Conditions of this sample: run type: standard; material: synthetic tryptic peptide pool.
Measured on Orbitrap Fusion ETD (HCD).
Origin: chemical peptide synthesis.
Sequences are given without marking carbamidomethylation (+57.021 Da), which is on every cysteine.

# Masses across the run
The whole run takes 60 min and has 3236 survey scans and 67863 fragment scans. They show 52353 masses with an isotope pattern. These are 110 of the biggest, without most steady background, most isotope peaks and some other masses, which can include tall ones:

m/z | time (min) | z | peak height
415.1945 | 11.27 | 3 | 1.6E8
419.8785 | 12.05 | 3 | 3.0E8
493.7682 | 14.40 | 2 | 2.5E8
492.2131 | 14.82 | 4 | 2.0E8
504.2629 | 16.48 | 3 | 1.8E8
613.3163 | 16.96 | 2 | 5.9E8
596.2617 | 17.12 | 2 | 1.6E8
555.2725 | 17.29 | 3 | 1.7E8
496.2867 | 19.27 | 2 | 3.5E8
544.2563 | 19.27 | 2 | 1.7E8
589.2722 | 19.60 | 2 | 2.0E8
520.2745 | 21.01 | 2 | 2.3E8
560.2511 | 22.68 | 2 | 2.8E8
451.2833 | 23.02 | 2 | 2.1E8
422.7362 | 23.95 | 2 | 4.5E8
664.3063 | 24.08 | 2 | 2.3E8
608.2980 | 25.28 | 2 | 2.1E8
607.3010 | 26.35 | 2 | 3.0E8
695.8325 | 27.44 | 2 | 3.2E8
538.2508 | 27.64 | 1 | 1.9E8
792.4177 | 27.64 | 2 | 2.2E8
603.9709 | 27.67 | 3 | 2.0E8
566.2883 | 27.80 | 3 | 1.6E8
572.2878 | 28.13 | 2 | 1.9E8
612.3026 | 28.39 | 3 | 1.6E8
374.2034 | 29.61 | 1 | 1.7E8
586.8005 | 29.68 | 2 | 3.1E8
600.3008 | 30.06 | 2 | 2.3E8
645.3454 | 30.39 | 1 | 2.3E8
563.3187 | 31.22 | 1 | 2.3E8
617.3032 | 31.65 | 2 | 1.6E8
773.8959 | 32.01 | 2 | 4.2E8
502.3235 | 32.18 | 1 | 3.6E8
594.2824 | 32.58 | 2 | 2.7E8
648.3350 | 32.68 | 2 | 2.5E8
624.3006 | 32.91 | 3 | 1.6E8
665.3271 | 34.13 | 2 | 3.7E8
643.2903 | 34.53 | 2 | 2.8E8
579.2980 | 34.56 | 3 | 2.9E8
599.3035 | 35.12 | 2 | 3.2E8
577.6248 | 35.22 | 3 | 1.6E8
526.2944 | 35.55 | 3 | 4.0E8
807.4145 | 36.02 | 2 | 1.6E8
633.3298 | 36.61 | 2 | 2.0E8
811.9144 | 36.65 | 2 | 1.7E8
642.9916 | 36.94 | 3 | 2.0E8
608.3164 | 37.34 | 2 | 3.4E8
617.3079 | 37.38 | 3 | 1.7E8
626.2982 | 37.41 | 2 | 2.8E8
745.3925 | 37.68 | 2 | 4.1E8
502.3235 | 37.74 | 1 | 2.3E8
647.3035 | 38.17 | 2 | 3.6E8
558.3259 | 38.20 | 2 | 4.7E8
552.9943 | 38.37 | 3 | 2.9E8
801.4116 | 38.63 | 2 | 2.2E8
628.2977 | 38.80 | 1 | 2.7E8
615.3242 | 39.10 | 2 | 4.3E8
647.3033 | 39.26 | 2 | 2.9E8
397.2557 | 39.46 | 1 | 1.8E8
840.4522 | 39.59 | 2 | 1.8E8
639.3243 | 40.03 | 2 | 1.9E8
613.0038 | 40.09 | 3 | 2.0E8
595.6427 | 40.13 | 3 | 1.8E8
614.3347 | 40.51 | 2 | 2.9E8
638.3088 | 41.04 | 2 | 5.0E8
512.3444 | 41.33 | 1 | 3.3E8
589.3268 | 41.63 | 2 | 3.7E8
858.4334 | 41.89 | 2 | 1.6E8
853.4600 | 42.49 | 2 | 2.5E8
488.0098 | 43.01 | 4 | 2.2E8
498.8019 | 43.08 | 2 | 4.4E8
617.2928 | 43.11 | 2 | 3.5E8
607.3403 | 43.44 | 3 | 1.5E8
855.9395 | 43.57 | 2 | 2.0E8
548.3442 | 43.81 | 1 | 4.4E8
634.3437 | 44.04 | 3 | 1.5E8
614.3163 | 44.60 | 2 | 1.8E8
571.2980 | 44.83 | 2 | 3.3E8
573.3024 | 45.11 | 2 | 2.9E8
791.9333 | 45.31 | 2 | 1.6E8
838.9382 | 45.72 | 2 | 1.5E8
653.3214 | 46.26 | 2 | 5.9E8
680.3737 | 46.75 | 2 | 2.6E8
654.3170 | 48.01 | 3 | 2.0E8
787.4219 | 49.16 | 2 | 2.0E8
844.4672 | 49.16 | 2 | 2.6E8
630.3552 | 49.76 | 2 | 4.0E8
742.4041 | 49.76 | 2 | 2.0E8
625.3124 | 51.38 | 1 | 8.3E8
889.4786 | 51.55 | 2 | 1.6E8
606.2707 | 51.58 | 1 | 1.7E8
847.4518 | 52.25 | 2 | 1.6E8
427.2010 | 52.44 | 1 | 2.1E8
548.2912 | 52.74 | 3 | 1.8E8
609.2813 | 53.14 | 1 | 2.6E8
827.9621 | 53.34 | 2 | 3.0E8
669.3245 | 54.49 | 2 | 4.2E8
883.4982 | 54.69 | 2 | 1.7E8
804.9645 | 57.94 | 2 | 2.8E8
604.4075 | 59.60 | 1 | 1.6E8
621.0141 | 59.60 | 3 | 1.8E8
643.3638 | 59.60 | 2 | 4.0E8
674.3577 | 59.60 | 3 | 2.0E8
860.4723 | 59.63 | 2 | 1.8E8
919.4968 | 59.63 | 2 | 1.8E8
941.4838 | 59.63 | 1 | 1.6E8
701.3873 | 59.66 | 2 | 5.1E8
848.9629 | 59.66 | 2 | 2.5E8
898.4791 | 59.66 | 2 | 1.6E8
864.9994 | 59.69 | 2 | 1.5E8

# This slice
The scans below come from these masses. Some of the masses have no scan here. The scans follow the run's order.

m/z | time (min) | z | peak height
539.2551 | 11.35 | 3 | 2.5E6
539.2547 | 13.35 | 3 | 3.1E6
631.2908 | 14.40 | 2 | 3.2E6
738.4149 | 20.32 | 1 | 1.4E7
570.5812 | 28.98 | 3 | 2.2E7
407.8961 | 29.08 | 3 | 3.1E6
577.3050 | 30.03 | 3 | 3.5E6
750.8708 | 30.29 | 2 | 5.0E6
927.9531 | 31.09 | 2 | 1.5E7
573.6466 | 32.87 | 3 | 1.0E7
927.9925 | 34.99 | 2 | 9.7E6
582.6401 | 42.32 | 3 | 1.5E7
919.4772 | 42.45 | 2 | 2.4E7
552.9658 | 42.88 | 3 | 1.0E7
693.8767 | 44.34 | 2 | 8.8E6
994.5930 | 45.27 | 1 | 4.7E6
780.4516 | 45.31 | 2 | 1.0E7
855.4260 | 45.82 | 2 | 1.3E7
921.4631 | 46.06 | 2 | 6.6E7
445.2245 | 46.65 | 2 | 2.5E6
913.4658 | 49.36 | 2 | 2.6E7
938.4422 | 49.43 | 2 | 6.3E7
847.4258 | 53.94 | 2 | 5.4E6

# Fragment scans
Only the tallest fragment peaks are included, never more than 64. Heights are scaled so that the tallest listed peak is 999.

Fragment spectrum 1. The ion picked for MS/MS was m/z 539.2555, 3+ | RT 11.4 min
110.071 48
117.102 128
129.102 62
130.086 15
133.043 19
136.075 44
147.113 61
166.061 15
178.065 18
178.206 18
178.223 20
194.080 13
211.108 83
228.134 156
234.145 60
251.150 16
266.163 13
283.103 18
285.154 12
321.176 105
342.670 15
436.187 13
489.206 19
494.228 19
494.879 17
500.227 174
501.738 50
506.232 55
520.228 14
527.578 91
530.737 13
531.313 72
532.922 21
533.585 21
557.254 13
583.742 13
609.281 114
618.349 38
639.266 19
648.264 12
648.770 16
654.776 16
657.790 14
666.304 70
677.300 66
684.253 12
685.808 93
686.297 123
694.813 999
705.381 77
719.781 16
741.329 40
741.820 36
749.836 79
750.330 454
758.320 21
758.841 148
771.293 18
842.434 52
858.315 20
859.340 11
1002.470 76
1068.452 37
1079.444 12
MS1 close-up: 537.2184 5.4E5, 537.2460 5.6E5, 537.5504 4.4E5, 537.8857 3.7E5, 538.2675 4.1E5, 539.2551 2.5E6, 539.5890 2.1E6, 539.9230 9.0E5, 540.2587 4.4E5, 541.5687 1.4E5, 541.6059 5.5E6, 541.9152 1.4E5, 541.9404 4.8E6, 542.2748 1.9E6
Peak assignments:
147.113	y1
234.145	y2
321.176	y3
531.313	y5
266.163	y5++
618.349	y6
705.381	y7
842.434	y8
1002.470	y9
501.738	y9++
609.281	y11++
666.304	y12++
285.154	b3
129.102	y1-H2O
130.086	y1-NH3
557.254	y10-NH3++
657.790	y12-NH3++
533.585	precursor-NH3+++
110.071	Imm-H
133.043	Imm-C(cam)
Putative peptide: QGVNSQCHSSPISSK
How sure: 0.70
Close rivals: QVGNSQCHSSPISSK 0.30
Two adjacent residues could be the other way round.

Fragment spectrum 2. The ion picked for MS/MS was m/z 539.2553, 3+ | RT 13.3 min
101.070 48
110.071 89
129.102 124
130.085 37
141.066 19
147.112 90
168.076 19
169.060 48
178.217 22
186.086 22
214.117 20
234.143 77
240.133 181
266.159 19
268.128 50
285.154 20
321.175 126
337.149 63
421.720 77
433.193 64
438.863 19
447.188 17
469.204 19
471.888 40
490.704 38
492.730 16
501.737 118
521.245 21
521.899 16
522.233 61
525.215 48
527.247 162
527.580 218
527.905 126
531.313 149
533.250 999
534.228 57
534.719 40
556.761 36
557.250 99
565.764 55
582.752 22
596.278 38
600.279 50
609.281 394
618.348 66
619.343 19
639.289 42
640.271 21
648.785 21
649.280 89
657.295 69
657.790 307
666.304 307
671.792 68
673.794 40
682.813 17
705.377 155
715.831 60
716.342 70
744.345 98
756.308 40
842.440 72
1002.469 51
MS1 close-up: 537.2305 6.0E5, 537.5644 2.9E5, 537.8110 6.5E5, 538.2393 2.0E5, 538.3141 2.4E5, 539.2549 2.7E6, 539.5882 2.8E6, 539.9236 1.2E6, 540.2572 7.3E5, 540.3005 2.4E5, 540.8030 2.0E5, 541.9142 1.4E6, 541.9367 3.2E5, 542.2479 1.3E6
Peak assignments:
147.112	y1
234.143	y2
321.175	y3
531.313	y5
266.159	y5++
618.348	y6
705.377	y7
842.440	y8
421.720	y8++
1002.469	y9
501.737	y9++
565.764	y10++
609.281	y11++
666.304	y12++
715.831	y13++
744.345	y14++
186.086	b2
285.154	b3
129.102	y1-H2O
130.085	y1-NH3
492.730	y9-H2O++
556.761	y10-H2O++
557.250	y10-NH3++
600.279	y11-H2O++
657.295	y12-H2O++
657.790	y12-NH3++
168.076	b2-H2O
169.060	b2-NH3
268.128	b3-NH3
469.204	b5-NH3
596.278	b6-H2O
756.308	b7-H2O
447.188	b8-H2O++
490.704	b9-H2O++
534.719	b10-NH3++
582.752	b11-H2O++
639.289	b12-H2O++
682.813	b13-H2O++
101.070	a1
533.250	precursor-H2O+++
214.117	VN internal
110.071	Imm-H
619.343	y6 isotope
716.342	y13++ isotope
Putative peptide: QGVNSQCHSSPISSK
How sure: 0.99
Close rivals: none close

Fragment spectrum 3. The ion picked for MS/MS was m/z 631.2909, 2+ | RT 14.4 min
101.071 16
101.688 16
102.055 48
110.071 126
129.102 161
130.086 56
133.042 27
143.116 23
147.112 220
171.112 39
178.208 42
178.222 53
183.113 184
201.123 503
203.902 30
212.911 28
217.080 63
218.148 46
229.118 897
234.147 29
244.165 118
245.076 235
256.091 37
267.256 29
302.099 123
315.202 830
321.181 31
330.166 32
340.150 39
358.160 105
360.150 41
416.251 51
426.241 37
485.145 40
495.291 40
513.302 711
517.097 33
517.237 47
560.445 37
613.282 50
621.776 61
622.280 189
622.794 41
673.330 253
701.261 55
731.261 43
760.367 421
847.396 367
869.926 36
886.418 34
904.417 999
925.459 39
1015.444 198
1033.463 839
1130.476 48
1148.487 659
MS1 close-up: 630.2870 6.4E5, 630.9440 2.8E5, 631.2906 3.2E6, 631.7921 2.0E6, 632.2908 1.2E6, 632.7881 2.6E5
Peak assignments:
147.112	y1
218.148	y2
315.202	y3
416.251	y4
513.302	y5
673.330	y6
760.367	y7
847.396	y8
904.417	y9
1033.463	y10
517.237	y10++
1148.487	y11
229.118	b2
358.160	b3
129.102	y1-H2O
130.086	y1-NH3
495.291	y5-H2O
1015.444	y10-H2O
1130.476	y11-H2O
340.150	b3-H2O
731.261	b7-H2O
201.123	a2
330.166	a3
622.280	precursor-H2O++
217.080	DE-CO internal
245.076	DE internal
302.099	DEG internal
102.055	Imm-E
133.042	Imm-C(cam)
Putative peptide: LDEGSSCPTPAK
How sure: 0.99
Close rivals: none close

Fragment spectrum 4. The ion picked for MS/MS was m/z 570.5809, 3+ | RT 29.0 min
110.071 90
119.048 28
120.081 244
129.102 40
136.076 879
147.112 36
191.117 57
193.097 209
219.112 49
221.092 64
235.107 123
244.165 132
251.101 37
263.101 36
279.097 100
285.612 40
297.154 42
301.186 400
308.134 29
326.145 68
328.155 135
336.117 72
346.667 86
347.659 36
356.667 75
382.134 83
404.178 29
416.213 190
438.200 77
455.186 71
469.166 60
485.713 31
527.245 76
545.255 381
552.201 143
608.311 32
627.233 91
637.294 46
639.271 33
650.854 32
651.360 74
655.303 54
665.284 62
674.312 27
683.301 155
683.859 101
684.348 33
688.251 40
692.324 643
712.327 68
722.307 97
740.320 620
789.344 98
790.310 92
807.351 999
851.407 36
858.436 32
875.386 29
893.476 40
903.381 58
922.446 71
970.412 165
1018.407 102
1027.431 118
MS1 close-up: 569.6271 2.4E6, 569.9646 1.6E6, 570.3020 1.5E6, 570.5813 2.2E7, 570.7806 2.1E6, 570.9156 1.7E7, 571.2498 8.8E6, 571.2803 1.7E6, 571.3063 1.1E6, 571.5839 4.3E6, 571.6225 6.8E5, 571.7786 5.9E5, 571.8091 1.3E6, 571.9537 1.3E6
Peak assignments:
147.112	y1
244.165	y2
301.186	y3
416.213	y4
545.255	y5
692.324	y6
346.667	y6++
807.351	y7
404.178	y7++
970.412	y8
485.713	y8++
1027.431	y9
326.145	b3
455.186	b4
285.612	b5++
683.301	b6
740.320	b7
903.381	b8
1018.407	b9
129.102	y1-H2O
527.245	y5-H2O
674.312	y6-H2O
789.344	y7-H2O
308.134	b3-H2O
552.201	b5-H2O
665.284	b6-H2O
722.307	b7-H2O
655.303	a6
712.327	a7
875.386	a8
193.097	GY-CO internal
221.092	GY internal
235.107	DF-CO internal
251.101	YD-CO internal
263.101	DF internal
279.097	YD internal
336.117	GYD internal
382.134	HED internal
469.166	SHED internal
110.071	Imm-H
120.081	Imm-F
136.076	Imm-Y
Putative peptide: TSHEDIGYDFEDGPK
How sure: 0.99
Close rivals: none close

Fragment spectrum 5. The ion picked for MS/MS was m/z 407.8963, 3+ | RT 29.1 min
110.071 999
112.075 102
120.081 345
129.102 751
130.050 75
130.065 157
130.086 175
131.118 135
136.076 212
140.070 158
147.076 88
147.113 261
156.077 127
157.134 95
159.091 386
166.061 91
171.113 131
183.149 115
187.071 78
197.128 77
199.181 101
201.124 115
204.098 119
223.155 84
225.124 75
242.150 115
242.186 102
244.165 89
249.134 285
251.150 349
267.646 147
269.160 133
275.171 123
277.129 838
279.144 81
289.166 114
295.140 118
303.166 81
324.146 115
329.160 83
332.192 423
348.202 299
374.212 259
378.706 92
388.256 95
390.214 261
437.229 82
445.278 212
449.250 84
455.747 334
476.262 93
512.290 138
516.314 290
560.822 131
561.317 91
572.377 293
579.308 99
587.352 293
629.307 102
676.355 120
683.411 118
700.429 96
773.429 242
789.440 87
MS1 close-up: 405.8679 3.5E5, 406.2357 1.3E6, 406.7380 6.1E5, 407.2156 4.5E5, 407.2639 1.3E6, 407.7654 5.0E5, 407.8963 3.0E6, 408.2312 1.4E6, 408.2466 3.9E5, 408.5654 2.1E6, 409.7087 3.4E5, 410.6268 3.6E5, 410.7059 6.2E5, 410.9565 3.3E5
Peak assignments:
147.076	y1
204.098	y2
332.192	y3
445.278	y4
516.314	y5
587.352	y6
773.429	y7
455.747	y8++
512.290	y9++
560.822	y10++
374.212	y10+++
449.250	b4
130.050	y1-NH3
187.071	y2-NH3
378.706	y7-NH3++
171.113	a2
329.160	WAA internal
348.202	PLH internal
437.229	LHW internal
676.355	PLHWAA internal
110.071	Imm-H
159.091	Imm-W
561.317	y10++ isotope
Putative peptide: TPLHWAAIKGQ
How sure: 0.99
Close rivals: none close

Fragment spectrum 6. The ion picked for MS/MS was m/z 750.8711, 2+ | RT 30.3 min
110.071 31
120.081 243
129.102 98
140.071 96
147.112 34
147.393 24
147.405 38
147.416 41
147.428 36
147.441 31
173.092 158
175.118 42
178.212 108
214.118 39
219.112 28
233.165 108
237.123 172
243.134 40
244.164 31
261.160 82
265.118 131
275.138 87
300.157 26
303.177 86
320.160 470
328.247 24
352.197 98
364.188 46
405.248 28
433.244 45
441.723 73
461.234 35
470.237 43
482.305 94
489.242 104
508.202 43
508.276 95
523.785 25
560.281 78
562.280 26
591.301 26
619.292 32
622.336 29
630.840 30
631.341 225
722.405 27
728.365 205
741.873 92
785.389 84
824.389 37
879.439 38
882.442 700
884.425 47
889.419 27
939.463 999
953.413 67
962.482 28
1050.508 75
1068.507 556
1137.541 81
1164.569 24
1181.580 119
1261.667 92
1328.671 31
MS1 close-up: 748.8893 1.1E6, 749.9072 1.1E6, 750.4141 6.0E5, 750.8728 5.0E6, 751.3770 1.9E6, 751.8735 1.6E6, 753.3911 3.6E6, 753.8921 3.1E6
Peak assignments:
175.118	y1
303.177	y2
489.242	y4
560.281	y5
728.365	y7
785.389	y8
882.442	y9
441.723	y9++
939.463	y10
470.237	y10++
1068.507	y11
1181.580	y12
591.301	y12++
1328.671	y13
173.092	b2
320.160	b3
433.244	b4
562.280	b5
461.234	y10-H2O++
1050.508	y11-H2O
1164.569	y12-NH3
405.248	a4
741.873	precursor-H2O++
219.112	AF internal
233.165	FL-CO internal
243.134	LE internal
261.160	FL internal
300.157	LEG internal
120.081	Imm-F
Putative peptide: TAFLEGPGPAAGEQR
How sure: 0.90
Close rivals: none close

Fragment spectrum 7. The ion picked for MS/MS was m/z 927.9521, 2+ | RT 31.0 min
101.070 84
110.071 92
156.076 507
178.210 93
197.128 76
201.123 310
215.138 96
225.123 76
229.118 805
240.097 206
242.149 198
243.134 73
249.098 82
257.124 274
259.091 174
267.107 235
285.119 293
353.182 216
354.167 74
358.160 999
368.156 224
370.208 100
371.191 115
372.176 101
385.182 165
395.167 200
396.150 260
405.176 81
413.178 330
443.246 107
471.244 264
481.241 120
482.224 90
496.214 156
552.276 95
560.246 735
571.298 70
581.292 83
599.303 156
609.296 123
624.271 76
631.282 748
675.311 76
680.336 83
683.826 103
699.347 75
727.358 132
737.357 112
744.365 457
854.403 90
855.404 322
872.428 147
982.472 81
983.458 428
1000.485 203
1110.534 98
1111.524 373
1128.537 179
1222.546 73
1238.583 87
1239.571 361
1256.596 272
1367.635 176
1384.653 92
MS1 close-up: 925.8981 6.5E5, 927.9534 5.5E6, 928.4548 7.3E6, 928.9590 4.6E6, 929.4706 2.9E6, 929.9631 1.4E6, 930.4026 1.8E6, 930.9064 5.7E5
Peak assignments:
156.076	y1
285.119	y2
413.178	y3
560.246	y4
631.282	y5
744.365	y6
872.428	y7
1000.485	y8
1128.537	y9
1256.596	y10
1384.653	y11
229.118	b2
358.160	b3
471.244	b4
599.303	b5
727.358	b6
1111.524	b9
267.107	y2-H2O
395.167	y3-H2O
396.150	y3-NH3
854.403	y7-H2O
982.472	y8-H2O
1110.534	y9-H2O
1238.583	y10-H2O
1239.571	y10-NH3
1367.635	y11-NH3
683.826	y11-H2O++
581.292	b5-H2O
201.123	a2
443.246	a4
215.138	EL-CO internal
225.123	EL-H2O internal
242.149	LQ internal
243.134	EL internal
257.124	QQ internal
259.091	EE internal
353.182	ELQ-H2O internal
354.167	EEL-H2O internal
370.208	LQQ internal
371.191	ELQ internal
372.176	EEL internal
385.182	QQQ internal
405.176	FQE internal
101.070	Imm-Q
110.071	Imm-H
Putative peptide: VEELQQQQQLAFQEH
How sure: 0.99
Close rivals: none close

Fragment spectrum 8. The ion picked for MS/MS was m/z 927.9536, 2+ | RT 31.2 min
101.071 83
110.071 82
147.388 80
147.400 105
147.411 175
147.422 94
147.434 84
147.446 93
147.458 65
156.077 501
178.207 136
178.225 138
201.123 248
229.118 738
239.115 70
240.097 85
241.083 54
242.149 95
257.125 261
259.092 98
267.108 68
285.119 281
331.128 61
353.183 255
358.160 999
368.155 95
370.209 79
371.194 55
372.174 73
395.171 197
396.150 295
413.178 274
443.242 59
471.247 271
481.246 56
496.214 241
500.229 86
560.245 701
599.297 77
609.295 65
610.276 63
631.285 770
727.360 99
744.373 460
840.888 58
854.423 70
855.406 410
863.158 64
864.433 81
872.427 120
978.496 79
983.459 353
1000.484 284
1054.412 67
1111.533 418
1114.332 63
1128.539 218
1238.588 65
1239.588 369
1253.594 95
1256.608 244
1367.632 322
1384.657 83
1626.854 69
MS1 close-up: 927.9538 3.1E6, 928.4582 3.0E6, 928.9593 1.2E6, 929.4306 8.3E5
Same precursor as scan 7 and at about the same time. Shared peaks include that scan's y4, y5, y6, y7, y8, y9, y10 and y11.
Peak assignments:
156.077	y1
285.119	y2
413.178	y3
560.245	y4
631.285	y5
744.373	y6
872.427	y7
1000.484	y8
1128.539	y9
1256.608	y10
1384.657	y11
229.118	b2
358.160	b3
471.247	b4
599.297	b5
727.360	b6
1111.533	b9
267.108	y2-H2O
395.171	y3-H2O
396.150	y3-NH3
854.423	y7-H2O
1238.588	y10-H2O
1239.588	y10-NH3
1367.632	y11-NH3
201.123	a2
241.083	EE-H2O internal
242.149	LQ internal
257.125	QQ internal
259.092	EE internal
353.183	ELQ-H2O internal
370.209	LQQ internal
371.194	ELQ internal
372.174	EEL internal
500.229	EELQ internal
101.071	Imm-Q
110.071	Imm-H
Putative peptide: VEELQQQQQLAFQEH
How sure: 0.99
Close rivals: none close

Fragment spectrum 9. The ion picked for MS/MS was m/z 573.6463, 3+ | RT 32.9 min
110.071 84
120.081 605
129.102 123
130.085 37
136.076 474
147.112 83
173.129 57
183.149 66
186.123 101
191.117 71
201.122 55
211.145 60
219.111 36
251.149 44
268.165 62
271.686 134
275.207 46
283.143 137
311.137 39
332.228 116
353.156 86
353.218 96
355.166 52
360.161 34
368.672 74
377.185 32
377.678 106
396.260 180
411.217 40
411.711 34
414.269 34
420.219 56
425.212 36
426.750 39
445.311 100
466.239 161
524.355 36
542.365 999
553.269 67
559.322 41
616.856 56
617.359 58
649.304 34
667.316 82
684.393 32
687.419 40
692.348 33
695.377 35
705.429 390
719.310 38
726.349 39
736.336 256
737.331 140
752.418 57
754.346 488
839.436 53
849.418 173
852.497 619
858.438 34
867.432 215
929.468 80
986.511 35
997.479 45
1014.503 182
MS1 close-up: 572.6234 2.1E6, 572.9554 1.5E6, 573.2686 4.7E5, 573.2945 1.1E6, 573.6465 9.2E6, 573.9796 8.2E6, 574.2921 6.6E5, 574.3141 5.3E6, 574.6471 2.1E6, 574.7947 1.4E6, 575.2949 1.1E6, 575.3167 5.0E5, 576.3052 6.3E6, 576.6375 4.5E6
Peak assignments:
147.112	y1
275.207	y2
332.228	y3
445.311	y4
542.365	y5
271.686	y5++
705.429	y6
353.218	y6++
852.497	y7
426.750	y7++
752.418	y13++
353.156	b3
466.239	b4
553.269	b5
667.316	b6
754.346	b7
377.678	b7++
867.432	b8
1014.503	b9
129.102	y1-H2O
130.085	y1-NH3
649.304	b6-H2O
736.336	b7-H2O
368.672	b7-H2O++
849.418	b8-H2O
425.212	b8-H2O++
997.479	b9-NH3
726.349	a7
839.436	a8
986.511	a9
173.129	IS-CO internal
183.149	PL-CO internal
186.123	GK internal
201.122	IS internal
211.145	PL internal
251.149	HI internal
268.165	PLG internal
283.143	FY-CO internal
311.137	FY internal
396.260	PLGK internal
110.071	Imm-H
120.081	Imm-F
136.076	Imm-Y
737.331	b7-H2O isotope
Putative peptide: NTHISNSLFYPLGKK
How sure: 0.99
Close rivals: none close

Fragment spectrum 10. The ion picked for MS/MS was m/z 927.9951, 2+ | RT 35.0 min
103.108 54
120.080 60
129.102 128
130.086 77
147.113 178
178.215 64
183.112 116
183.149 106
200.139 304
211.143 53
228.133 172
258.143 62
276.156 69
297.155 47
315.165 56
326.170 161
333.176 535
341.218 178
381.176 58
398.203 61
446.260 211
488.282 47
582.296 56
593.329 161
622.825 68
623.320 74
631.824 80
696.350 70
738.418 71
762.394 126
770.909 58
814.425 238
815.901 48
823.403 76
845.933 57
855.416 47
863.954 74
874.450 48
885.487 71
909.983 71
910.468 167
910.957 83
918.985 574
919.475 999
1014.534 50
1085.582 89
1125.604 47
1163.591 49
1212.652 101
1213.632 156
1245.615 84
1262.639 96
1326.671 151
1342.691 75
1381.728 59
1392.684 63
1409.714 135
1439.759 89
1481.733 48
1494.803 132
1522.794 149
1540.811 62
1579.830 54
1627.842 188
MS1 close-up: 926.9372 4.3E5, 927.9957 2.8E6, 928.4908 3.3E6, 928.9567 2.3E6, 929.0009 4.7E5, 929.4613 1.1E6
Peak assignments:
147.113	y1
276.156	y2
333.176	y3
446.260	y4
593.329	y5
1125.604	y9
1212.652	y10
1326.671	y11
1439.759	y12
1540.811	y13
770.909	y13++
1627.842	y14
814.425	y14++
863.954	y15++
228.133	b2
315.165	b3
1163.591	b10
582.296	b10++
1262.639	b11
631.824	b11++
1409.714	b12
1522.794	b13
1579.830	b14
129.102	y1-H2O
130.086	y1-NH3
258.143	y2-H2O
762.394	y13-NH3++
297.155	b3-H2O
398.203	b4-H2O
1245.615	b11-NH3
622.825	b11-H2O++
623.320	b11-NH3++
1392.684	b12-NH3
696.350	b12-H2O++
845.933	b15-H2O++
200.139	a2
1381.728	a12
1494.803	a13
918.985	precursor-H2O++
919.475	precursor-NH3++
120.080	Imm-F
Putative peptide: QVSTLNSYRNVFIGEK
How sure: 0.90
Close rivals: none close

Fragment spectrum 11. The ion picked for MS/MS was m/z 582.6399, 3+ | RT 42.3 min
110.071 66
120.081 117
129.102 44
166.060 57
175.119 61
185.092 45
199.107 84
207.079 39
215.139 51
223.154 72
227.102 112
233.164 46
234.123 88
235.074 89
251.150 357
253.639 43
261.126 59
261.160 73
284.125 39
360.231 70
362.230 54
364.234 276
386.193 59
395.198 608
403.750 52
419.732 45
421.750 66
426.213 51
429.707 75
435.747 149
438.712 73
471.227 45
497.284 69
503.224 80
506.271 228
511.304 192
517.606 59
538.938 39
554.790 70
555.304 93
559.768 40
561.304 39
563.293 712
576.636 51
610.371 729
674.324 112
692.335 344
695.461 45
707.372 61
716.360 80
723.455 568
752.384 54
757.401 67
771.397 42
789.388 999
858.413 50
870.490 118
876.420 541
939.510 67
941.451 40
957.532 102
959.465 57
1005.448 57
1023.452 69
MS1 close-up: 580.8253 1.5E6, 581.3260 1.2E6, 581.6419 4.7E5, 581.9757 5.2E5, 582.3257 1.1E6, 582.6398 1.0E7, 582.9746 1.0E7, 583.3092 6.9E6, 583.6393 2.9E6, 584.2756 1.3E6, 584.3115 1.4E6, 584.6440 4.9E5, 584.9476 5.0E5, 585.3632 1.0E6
Peak assignments:
175.119	y1
506.271	y4
253.639	y4++
563.293	y5
692.335	y6
789.388	y7
395.198	y7++
876.420	y8
438.712	y8++
1023.452	y9
251.150	b2
364.234	b3
511.304	b4
610.371	b5
723.455	b6
362.230	b6++
870.490	b7
435.747	b7++
674.324	y6-H2O
386.193	y7-H2O++
858.413	y8-H2O
429.707	y8-H2O++
959.465	y9-CH4SO
1005.448	y9-H2O
503.224	y9-H2O++
559.768	y10-H2O++
939.510	b8-H2O
223.154	a2
695.461	a6
561.304	precursor-CH4SO+++
576.636	precursor-H2O+++
185.092	SP internal
199.107	PE-CO internal
207.079	M(ox)S-CO internal
227.102	PE internal
233.164	IF-CO internal
235.074	M(ox)S internal
261.126	IM(ox) internal
261.160	IF internal
284.125	PEG internal
360.231	IFV internal
497.284	HIFV internal
110.071	Imm-H
120.081	Imm-F
Putative peptide: LHIFVIM(ox)SPEGPSFR
How sure: 0.99
Close rivals: none close

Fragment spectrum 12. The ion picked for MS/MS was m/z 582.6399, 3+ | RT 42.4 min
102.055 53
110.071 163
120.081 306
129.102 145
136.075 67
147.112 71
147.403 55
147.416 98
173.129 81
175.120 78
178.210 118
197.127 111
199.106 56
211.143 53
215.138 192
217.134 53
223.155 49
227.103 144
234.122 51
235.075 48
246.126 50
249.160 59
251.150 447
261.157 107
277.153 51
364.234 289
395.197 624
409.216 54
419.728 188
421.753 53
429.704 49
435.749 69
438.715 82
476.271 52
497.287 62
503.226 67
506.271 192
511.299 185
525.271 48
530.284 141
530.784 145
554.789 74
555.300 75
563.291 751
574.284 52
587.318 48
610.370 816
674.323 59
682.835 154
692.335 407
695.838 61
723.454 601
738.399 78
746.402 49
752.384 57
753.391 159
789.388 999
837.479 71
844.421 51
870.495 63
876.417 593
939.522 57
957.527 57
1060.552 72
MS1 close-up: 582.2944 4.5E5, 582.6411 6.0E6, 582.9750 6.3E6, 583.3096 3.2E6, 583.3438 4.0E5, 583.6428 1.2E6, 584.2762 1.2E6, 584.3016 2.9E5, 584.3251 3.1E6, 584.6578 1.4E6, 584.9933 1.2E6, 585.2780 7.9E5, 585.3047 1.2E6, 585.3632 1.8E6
The same precursor as scan 11 and at about the same time. Shared peaks include that scan's y1, y4, y5, y6, y7, y7++, y8 and y8++.
Peak assignments:
175.120	y1
409.216	y3
506.271	y4
563.291	y5
692.335	y6
789.388	y7
395.197	y7++
876.417	y8
438.715	y8++
251.150	b2
364.234	b3
511.299	b4
610.370	b5
723.454	b6
870.495	b7
435.749	b7++
957.527	b8
674.323	y6-H2O
429.704	y8-H2O++
503.226	y9-H2O++
682.835	y12-H2O++
939.522	b8-H2O
223.155	a2
199.106	PE-CO internal
227.103	PE internal
235.075	M(ox)S internal
261.157	IF internal
497.287	HIFV internal
102.055	Imm-E
110.071	Imm-H
120.081	Imm-F
Putative peptide: LHIFVIM(ox)SPEGPSFR
How sure: 0.99
Close rivals: none close

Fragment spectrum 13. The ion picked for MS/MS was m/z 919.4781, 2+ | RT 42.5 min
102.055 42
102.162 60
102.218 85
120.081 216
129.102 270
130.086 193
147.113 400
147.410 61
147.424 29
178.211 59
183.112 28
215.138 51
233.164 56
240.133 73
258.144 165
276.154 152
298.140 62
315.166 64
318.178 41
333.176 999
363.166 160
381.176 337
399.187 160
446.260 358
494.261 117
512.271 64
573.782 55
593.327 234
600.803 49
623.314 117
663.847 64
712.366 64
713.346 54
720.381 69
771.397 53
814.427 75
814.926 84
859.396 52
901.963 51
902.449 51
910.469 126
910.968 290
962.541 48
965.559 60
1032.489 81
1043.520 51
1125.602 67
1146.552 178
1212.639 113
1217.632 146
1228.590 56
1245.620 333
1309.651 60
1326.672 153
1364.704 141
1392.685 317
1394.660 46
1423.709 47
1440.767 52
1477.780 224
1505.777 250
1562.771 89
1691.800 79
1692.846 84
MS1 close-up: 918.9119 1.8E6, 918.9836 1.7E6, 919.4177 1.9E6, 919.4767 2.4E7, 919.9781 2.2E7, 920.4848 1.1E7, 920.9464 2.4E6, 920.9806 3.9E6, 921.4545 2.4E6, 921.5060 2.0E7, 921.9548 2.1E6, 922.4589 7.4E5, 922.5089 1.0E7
Relative to scan 10, the neutral mass is about 17.03 Da lighter. Shared peaks include scan 10's y2, y3, y4, y5, y9, y10, y11 and y14++. Moved by the same mass, divided by the ion's charge: that scan's b3 to 298.140, b10 to 1146.552, b10++ to 573.782, b11 to 1245.620, b11++ to 623.314.
Peak assignments:
147.113	y1
276.154	y2
333.176	y3
446.260	y4
593.327	y5
962.541	y8
1125.602	y9
1212.639	y10
1326.672	y11
663.847	y11++
720.381	y12++
814.427	y14++
298.140	b3
399.187	b4
512.271	b5
713.346	b7
1146.552	b10
573.782	b10++
1245.620	b11
623.314	b11++
1392.685	b12
1505.777	b13
129.102	y1-H2O
130.086	y1-NH3
258.144	y2-H2O
315.166	y3-H2O
1309.651	y11-NH3
381.176	b4-H2O
494.261	b5-H2O
1228.590	b11-NH3
183.112	a2
1217.632	a11
1364.704	a12
1477.780	a13
910.469	precursor-H2O++
910.968	precursor-NH3++
215.138	TL internal
318.178	FIG internal
102.055	Imm-E
120.081	Imm-F
814.926	y14++ isotope
Putative peptide: (pyro)-QVSTLNSYRNVFIGEK
How sure: 0.99
Close rivals: none close

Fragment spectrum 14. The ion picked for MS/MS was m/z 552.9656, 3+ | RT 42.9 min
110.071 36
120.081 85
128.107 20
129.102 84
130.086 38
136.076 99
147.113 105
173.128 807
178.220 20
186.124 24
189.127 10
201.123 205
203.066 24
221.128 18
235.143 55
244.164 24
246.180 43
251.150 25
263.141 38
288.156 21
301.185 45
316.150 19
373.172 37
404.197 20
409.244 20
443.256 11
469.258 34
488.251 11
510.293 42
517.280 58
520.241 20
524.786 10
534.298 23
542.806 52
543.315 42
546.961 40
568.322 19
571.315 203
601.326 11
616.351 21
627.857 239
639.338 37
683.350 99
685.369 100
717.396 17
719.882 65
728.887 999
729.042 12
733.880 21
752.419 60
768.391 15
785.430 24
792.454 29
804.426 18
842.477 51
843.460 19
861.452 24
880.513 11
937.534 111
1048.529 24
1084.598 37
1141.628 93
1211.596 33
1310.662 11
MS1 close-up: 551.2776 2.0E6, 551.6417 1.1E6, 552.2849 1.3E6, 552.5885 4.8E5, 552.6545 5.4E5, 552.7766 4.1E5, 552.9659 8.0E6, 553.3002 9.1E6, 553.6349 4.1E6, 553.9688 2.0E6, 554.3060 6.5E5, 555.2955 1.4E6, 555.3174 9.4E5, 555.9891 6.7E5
Peak assignments:
147.113	y1
246.180	y2
409.244	y3
510.293	y4
639.338	y5
752.419	y6
880.513	y7
937.534	y8
1084.598	y9
542.806	y9++
1141.628	y10
571.315	y10++
627.857	y11++
685.369	y12++
728.887	y13++
785.430	y14++
201.123	b2
288.156	b3
129.102	y1-H2O
130.086	y1-NH3
719.882	y13-H2O++
173.128	a2
546.961	precursor-H2O+++
186.124	GK internal
203.066	SD internal
235.143	YV-CO internal
263.141	YV internal
316.150	LSD internal
373.172	SDIG internal
120.081	Imm-F
136.076	Imm-Y
543.315	y9++ isotope
Putative peptide: SLSDIGFGKLETYVK
How sure: 0.99
Close rivals: none close

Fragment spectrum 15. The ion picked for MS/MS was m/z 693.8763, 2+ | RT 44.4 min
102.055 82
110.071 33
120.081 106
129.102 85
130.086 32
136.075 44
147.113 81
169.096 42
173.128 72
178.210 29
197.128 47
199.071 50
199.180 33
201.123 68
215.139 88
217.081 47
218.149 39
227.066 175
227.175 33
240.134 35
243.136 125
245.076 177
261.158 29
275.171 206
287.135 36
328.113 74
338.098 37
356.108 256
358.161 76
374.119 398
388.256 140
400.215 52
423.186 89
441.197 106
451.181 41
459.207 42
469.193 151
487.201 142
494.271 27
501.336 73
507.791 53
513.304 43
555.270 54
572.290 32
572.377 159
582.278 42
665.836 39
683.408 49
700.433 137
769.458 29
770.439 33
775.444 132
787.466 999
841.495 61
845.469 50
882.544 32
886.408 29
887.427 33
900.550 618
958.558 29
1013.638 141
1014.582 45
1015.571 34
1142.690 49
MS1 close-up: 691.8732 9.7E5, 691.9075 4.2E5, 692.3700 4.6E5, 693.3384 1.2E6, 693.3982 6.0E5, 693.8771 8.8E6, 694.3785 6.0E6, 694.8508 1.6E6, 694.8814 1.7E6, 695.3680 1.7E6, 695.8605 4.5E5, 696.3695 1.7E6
Peak assignments:
147.113	y1
218.149	y2
275.171	y3
388.256	y4
501.336	y5
572.377	y6
700.433	y7
787.466	y8
900.550	y9
1013.638	y10
1142.690	y11
245.076	b2
374.119	b3
487.201	b4
886.408	b8
129.102	y1-H2O
130.086	y1-NH3
201.123	y2-NH3
683.408	y7-NH3
769.458	y8-H2O
770.439	y8-NH3
882.544	y9-H2O
227.066	b2-H2O
356.108	b3-H2O
469.193	b4-H2O
582.278	b5-H2O
102.055	a1
217.081	a2
459.207	a4
199.180	LL-CO internal
215.139	EL-CO internal
227.175	LL internal
243.136	EL internal
287.135	SQA internal
358.161	DEL internal
400.215	LSQA internal
Putative peptide: EDELLSQALLGAK
How sure: 0.99
Close rivals: none close

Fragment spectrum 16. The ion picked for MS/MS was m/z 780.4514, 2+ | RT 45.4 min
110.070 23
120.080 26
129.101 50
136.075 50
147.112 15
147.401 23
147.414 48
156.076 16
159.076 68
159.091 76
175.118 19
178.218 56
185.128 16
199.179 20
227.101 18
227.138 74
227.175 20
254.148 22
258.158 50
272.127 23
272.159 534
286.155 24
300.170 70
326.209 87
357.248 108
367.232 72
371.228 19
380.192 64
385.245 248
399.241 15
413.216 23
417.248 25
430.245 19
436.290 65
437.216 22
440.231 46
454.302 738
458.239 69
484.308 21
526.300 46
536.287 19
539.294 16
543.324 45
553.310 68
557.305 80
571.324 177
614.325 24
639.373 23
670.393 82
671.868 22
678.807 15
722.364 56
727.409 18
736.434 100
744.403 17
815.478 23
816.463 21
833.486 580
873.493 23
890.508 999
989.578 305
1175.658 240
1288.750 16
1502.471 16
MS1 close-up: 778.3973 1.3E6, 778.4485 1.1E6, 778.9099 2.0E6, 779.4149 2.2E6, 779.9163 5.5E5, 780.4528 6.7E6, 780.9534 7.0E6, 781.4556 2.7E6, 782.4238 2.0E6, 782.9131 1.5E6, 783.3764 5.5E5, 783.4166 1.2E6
Peak assignments:
147.112	y1
357.248	y3
454.302	y4
639.373	y6
736.434	y7
833.486	y8
417.248	y8++
890.508	y9
989.578	y10
1175.658	y11
1288.750	y12
159.076	b2
272.159	b3
385.245	b4
571.324	b5
670.393	b6
727.409	b7
129.101	y1-H2O
436.290	y4-H2O
816.463	y8-NH3
873.493	y9-NH3
254.148	b3-H2O
367.232	b4-H2O
553.310	b5-H2O
543.324	a5
185.128	AL internal
199.179	LI-CO internal
227.175	LI internal
258.158	WV-CO internal
286.155	WV internal
300.170	IW internal
380.192	PPGQ internal
399.241	IWV internal
440.231	WVGP internal
159.091	Imm-W
Putative peptide: SALIWVGPPGQPPLK
How sure: 0.99
Close rivals: none close

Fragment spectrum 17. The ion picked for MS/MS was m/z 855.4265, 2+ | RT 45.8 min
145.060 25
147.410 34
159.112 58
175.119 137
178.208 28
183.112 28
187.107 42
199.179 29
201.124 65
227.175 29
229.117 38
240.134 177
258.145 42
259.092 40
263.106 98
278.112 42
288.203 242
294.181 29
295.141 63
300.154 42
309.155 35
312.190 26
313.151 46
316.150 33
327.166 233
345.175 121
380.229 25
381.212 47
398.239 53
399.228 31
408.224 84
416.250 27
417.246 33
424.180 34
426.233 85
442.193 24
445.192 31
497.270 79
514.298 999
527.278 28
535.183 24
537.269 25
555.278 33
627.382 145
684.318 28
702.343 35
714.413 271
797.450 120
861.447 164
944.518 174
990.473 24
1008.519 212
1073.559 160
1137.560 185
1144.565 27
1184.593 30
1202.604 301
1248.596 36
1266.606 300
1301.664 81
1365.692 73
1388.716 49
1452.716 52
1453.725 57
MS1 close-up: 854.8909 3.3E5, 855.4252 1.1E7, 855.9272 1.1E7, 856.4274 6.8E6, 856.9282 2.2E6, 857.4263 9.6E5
Peak assignments:
175.119	y1
288.203	y2
417.246	y3
514.298	y4
627.382	y5
714.413	y6
861.447	y7
1008.519	y8
1137.560	y9
1266.606	y10
1452.716	y12
145.060	b2
258.145	b3
345.175	b4
399.228	y3-H2O
497.270	y4-NH3
797.450	y7-CH4SO
944.518	y8-CH4SO
1073.559	y9-CH4SO
1202.604	y10-CH4SO
1248.596	y10-H2O
1301.664	y11-CH4SO
1388.716	y12-CH4SO
240.134	b3-H2O
327.166	b4-H2O
426.233	b5-H2O
555.278	b6-H2O
684.318	b7-H2O
159.112	SV-CO internal
183.112	SL-H2O internal
187.107	SV internal
201.124	SL internal
229.117	VE internal
259.092	EE internal
316.150	SVE internal
445.192	SVEE internal
1453.725	y12 isotope
Putative peptide: GSLSVEEFM(ox)SLPELR
How sure: 0.99
Close rivals: none close

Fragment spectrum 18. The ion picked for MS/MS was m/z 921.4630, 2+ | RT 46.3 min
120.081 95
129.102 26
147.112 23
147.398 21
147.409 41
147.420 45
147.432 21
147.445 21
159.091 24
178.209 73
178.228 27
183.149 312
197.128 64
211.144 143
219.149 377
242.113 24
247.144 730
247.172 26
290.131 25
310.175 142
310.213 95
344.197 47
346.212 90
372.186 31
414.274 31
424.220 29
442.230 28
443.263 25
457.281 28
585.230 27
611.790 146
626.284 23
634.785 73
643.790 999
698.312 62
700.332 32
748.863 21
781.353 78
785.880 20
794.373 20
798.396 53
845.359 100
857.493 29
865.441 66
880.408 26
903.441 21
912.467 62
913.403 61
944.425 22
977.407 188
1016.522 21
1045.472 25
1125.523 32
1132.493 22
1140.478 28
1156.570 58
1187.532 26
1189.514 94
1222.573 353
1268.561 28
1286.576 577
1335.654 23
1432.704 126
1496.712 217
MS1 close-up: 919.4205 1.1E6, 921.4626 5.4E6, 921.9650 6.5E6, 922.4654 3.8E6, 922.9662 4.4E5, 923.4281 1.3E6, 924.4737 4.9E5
Peak assignments:
147.112	y1
310.175	y2
585.230	y4
698.312	y5
845.359	y6
944.425	y7
1045.472	y8
1132.493	y9
1189.514	y10
1286.576	y11
643.790	y11++
700.332	y12++
1496.712	y13
748.863	y13++
798.396	y14++
247.144	b2
346.212	b3
443.263	b4
129.102	y1-H2O
781.353	y6-CH4SO
1125.523	y10-CH4SO
1222.573	y11-CH4SO
1268.561	y11-H2O
611.790	y11-CH4SO++
634.785	y11-H2O++
1335.654	y12-CH4SO
1432.704	y13-CH4SO
219.149	a2
912.467	precursor-H2O++
183.149	PL-CO internal
197.128	VP internal
211.144	PL internal
242.113	PGS internal
310.213	VPL internal
344.197	FVP internal
442.230	PGSTV internal
457.281	FVPL internal
120.081	Imm-F
Putative peptide: VFVPLPGSTVM(ox)LCDYK
How sure: 0.99
Close rivals: none close

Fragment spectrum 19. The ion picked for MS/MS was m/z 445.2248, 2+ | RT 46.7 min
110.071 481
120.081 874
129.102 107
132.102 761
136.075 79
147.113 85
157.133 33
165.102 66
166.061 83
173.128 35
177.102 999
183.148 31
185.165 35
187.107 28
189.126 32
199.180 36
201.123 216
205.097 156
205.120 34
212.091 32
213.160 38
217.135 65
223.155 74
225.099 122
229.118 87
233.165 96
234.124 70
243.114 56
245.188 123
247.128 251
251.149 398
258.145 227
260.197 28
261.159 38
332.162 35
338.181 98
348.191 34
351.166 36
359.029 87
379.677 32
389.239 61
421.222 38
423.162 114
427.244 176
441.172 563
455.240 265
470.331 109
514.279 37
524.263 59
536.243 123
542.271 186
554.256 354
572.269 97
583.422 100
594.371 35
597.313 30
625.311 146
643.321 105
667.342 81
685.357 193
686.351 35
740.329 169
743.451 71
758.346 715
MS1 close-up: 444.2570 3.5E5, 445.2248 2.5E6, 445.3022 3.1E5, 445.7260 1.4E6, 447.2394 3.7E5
Peak assignments:
132.102	y1
247.128	y2
572.269	y5
685.357	y6
205.097	b2
455.240	b4
542.271	b5
643.321	b6
758.346	b7
379.677	b7++
229.118	y2-H2O
554.256	y5-H2O
667.342	y6-H2O
524.263	b5-H2O
625.311	b6-H2O
740.329	b7-H2O
177.102	a2
427.244	a4
514.279	a5
223.155	IH-CO internal
225.099	HS internal
233.165	FI-CO internal
251.149	IH internal
261.159	FI internal
338.181	IHS internal
441.172	HSTD internal
110.071	Imm-H
120.081	Imm-F
686.351	y6 isotope
Putative peptide: GFIHSTDL
How sure: 0.99
Close rivals: none close

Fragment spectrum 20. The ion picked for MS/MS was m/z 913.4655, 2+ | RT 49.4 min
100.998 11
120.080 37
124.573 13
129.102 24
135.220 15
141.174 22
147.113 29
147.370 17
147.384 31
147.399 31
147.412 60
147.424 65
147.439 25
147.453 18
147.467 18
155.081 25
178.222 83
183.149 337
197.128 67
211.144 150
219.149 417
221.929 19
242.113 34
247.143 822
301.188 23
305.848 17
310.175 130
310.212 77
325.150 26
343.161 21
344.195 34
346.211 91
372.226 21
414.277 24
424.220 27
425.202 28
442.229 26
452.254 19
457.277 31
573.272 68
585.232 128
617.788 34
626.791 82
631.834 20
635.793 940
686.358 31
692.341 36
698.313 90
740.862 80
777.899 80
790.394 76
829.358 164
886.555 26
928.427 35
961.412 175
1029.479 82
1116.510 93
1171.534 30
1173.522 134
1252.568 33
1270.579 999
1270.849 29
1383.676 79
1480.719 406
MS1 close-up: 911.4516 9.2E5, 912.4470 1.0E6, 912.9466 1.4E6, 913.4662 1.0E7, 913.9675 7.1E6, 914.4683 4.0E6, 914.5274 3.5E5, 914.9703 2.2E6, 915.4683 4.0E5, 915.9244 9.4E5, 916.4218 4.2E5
Relative to scan 18, this peptide measures about 15.99 Da lighter. Recurring here: that scan's b2, b3, y1, y2, y4 and y5. Shifted by that mass: scan 18's y6 to 829.358, y7 to 928.427, y8 to 1029.479, y9 to 1116.510, y10 to 1173.522.
Peak assignments:
147.113	y1
310.175	y2
425.202	y3
585.232	y4
698.313	y5
829.358	y6
928.427	y7
1029.479	y8
1116.510	y9
1173.522	y10
1270.579	y11
635.793	y11++
1383.676	y12
692.341	y12++
1480.719	y13
740.862	y13++
790.394	y14++
247.143	b2
346.211	b3
129.102	y1-H2O
1252.568	y11-H2O
626.791	y11-H2O++
219.149	a2
155.081	PG internal
183.149	PL-CO internal
197.128	VP internal
211.144	PL internal
242.113	PGS internal
310.212	VPL internal
343.161	PGST internal
344.195	FVP internal
442.229	PGSTV internal
452.254	PLPGS internal
457.277	FVPL internal
573.272	PGSTVM internal
120.080	Imm-F
Putative peptide: VFVPLPGSTVMLCDYK
How sure: 0.99
Close rivals: none close

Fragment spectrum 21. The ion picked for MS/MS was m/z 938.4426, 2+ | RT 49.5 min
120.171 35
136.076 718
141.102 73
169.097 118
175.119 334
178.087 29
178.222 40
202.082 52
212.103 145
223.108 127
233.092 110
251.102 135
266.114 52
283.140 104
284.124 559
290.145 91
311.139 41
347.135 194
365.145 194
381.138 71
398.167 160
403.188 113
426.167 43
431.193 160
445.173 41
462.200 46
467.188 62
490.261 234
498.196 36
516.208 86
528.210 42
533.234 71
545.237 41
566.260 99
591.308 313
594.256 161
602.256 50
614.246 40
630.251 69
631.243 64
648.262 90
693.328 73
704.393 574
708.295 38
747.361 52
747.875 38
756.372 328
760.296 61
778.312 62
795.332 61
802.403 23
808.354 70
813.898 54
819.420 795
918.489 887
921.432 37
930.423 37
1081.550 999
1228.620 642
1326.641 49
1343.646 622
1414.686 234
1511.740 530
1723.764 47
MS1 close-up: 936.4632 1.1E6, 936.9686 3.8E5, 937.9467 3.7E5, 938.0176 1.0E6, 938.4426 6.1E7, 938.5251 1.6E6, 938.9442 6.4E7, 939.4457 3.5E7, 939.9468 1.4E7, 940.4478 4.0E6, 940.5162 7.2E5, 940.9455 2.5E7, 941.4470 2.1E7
Peak assignments:
175.119	y1
290.145	y2
490.261	y4
591.308	y5
704.393	y6
819.420	y7
918.489	y8
1081.550	y9
1228.620	y10
1343.646	y11
1414.686	y12
1511.740	y13
756.372	y13++
251.102	b2
365.145	b3
462.200	b4
533.234	b5
648.262	b6
795.332	b7
747.361	y13-H2O++
233.092	b2-H2O
347.135	b3-H2O
445.173	b4-NH3
516.208	b5-NH3
630.251	b6-H2O
223.108	a2
141.102	PA-CO internal
169.097	PA internal
202.082	SN internal
212.103	NP internal
283.140	NPA internal
284.124	PAD internal
311.139	FY internal
398.167	NPAD internal
426.167	DFY internal
431.193	PADF internal
594.256	PADFY internal
693.328	PADFYV internal
136.076	Imm-Y
Putative peptide: YSNPADFYVDLTSIDR
How sure: 0.99
Close rivals: none close

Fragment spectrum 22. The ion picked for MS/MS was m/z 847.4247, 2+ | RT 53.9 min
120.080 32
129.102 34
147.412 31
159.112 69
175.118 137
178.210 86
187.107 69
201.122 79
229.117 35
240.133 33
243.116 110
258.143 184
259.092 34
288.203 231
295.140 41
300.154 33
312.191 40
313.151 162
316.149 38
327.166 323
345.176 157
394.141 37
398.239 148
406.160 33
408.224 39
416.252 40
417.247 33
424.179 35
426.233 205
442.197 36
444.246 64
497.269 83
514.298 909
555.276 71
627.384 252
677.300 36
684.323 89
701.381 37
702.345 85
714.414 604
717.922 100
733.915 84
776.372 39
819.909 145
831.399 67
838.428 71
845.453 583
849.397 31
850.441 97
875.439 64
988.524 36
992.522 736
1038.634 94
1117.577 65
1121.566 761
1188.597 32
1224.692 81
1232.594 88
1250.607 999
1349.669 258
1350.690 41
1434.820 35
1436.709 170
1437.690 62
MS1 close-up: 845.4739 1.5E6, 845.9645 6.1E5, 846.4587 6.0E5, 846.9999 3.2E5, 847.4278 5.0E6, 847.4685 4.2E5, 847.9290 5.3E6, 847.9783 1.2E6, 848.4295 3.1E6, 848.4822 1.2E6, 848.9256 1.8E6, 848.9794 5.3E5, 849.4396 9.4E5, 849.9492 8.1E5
Compared with scan 17, the neutral mass is about 16.00 Da lighter. The peaks in common include that scan's b3, b4, y1, y2, y3, y4, y5 and y6. Moved by the same mass: that scan's y7 to 845.453, y8 to 992.522, y9 to 1121.566, y10 to 1250.607, y12 to 1436.709.
Peak assignments:
175.118	y1
288.203	y2
417.247	y3
514.298	y4
627.384	y5
714.414	y6
845.453	y7
992.522	y8
1121.566	y9
1250.607	y10
1349.669	y11
1436.709	y12
258.143	b3
345.176	b4
444.246	b5
849.397	b8
497.269	y4-NH3
1232.594	y10-H2O
240.133	b3-H2O
327.166	b4-H2O
426.233	b5-H2O
555.276	b6-H2O
684.323	b7-H2O
416.252	a5
838.428	precursor-H2O++
159.112	SV-CO internal
187.107	SV internal
201.122	SL internal
229.117	VE internal
259.092	EE internal
316.149	SVE internal
406.160	EEF internal
120.080	Imm-F
1350.690	y11 isotope
1437.690	y12 isotope
Putative peptide: GSLSVEEFMSLPELR
How sure: 0.99
Close rivals: none close

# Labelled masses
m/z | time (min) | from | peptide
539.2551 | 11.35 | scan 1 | QGVNSQCHSSPISSK (uncertain)
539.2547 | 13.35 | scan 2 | QGVNSQCHSSPISSK
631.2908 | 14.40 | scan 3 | LDEGSSCPTPAK
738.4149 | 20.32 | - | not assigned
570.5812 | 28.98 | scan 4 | TSHEDIGYDFEDGPK
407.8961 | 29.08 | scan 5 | TPLHWAAIKGQ
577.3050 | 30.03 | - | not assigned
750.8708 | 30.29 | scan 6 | TAFLEGPGPAAGEQR
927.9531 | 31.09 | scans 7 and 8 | VEELQQQQQLAFQEH
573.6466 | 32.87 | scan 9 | NTHISNSLFYPLGKK
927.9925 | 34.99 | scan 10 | QVSTLNSYRNVFIGEK
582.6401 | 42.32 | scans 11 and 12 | LHIFVIM(ox)SPEGPSFR
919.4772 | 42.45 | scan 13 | (pyro)-QVSTLNSYRNVFIGEK
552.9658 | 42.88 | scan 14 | SLSDIGFGKLETYVK
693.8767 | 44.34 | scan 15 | EDELLSQALLGAK
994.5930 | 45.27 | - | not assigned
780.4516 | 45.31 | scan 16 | SALIWVGPPGQPPLK
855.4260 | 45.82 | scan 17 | GSLSVEEFM(ox)SLPELR
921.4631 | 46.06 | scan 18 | VFVPLPGSTVM(ox)LCDYK
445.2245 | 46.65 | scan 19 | GFIHSTDL
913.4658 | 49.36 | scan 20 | VFVPLPGSTVMLCDYK
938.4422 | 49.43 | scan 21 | YSNPADFYVDLTSIDR
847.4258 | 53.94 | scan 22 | GSLSVEEFMSLPELR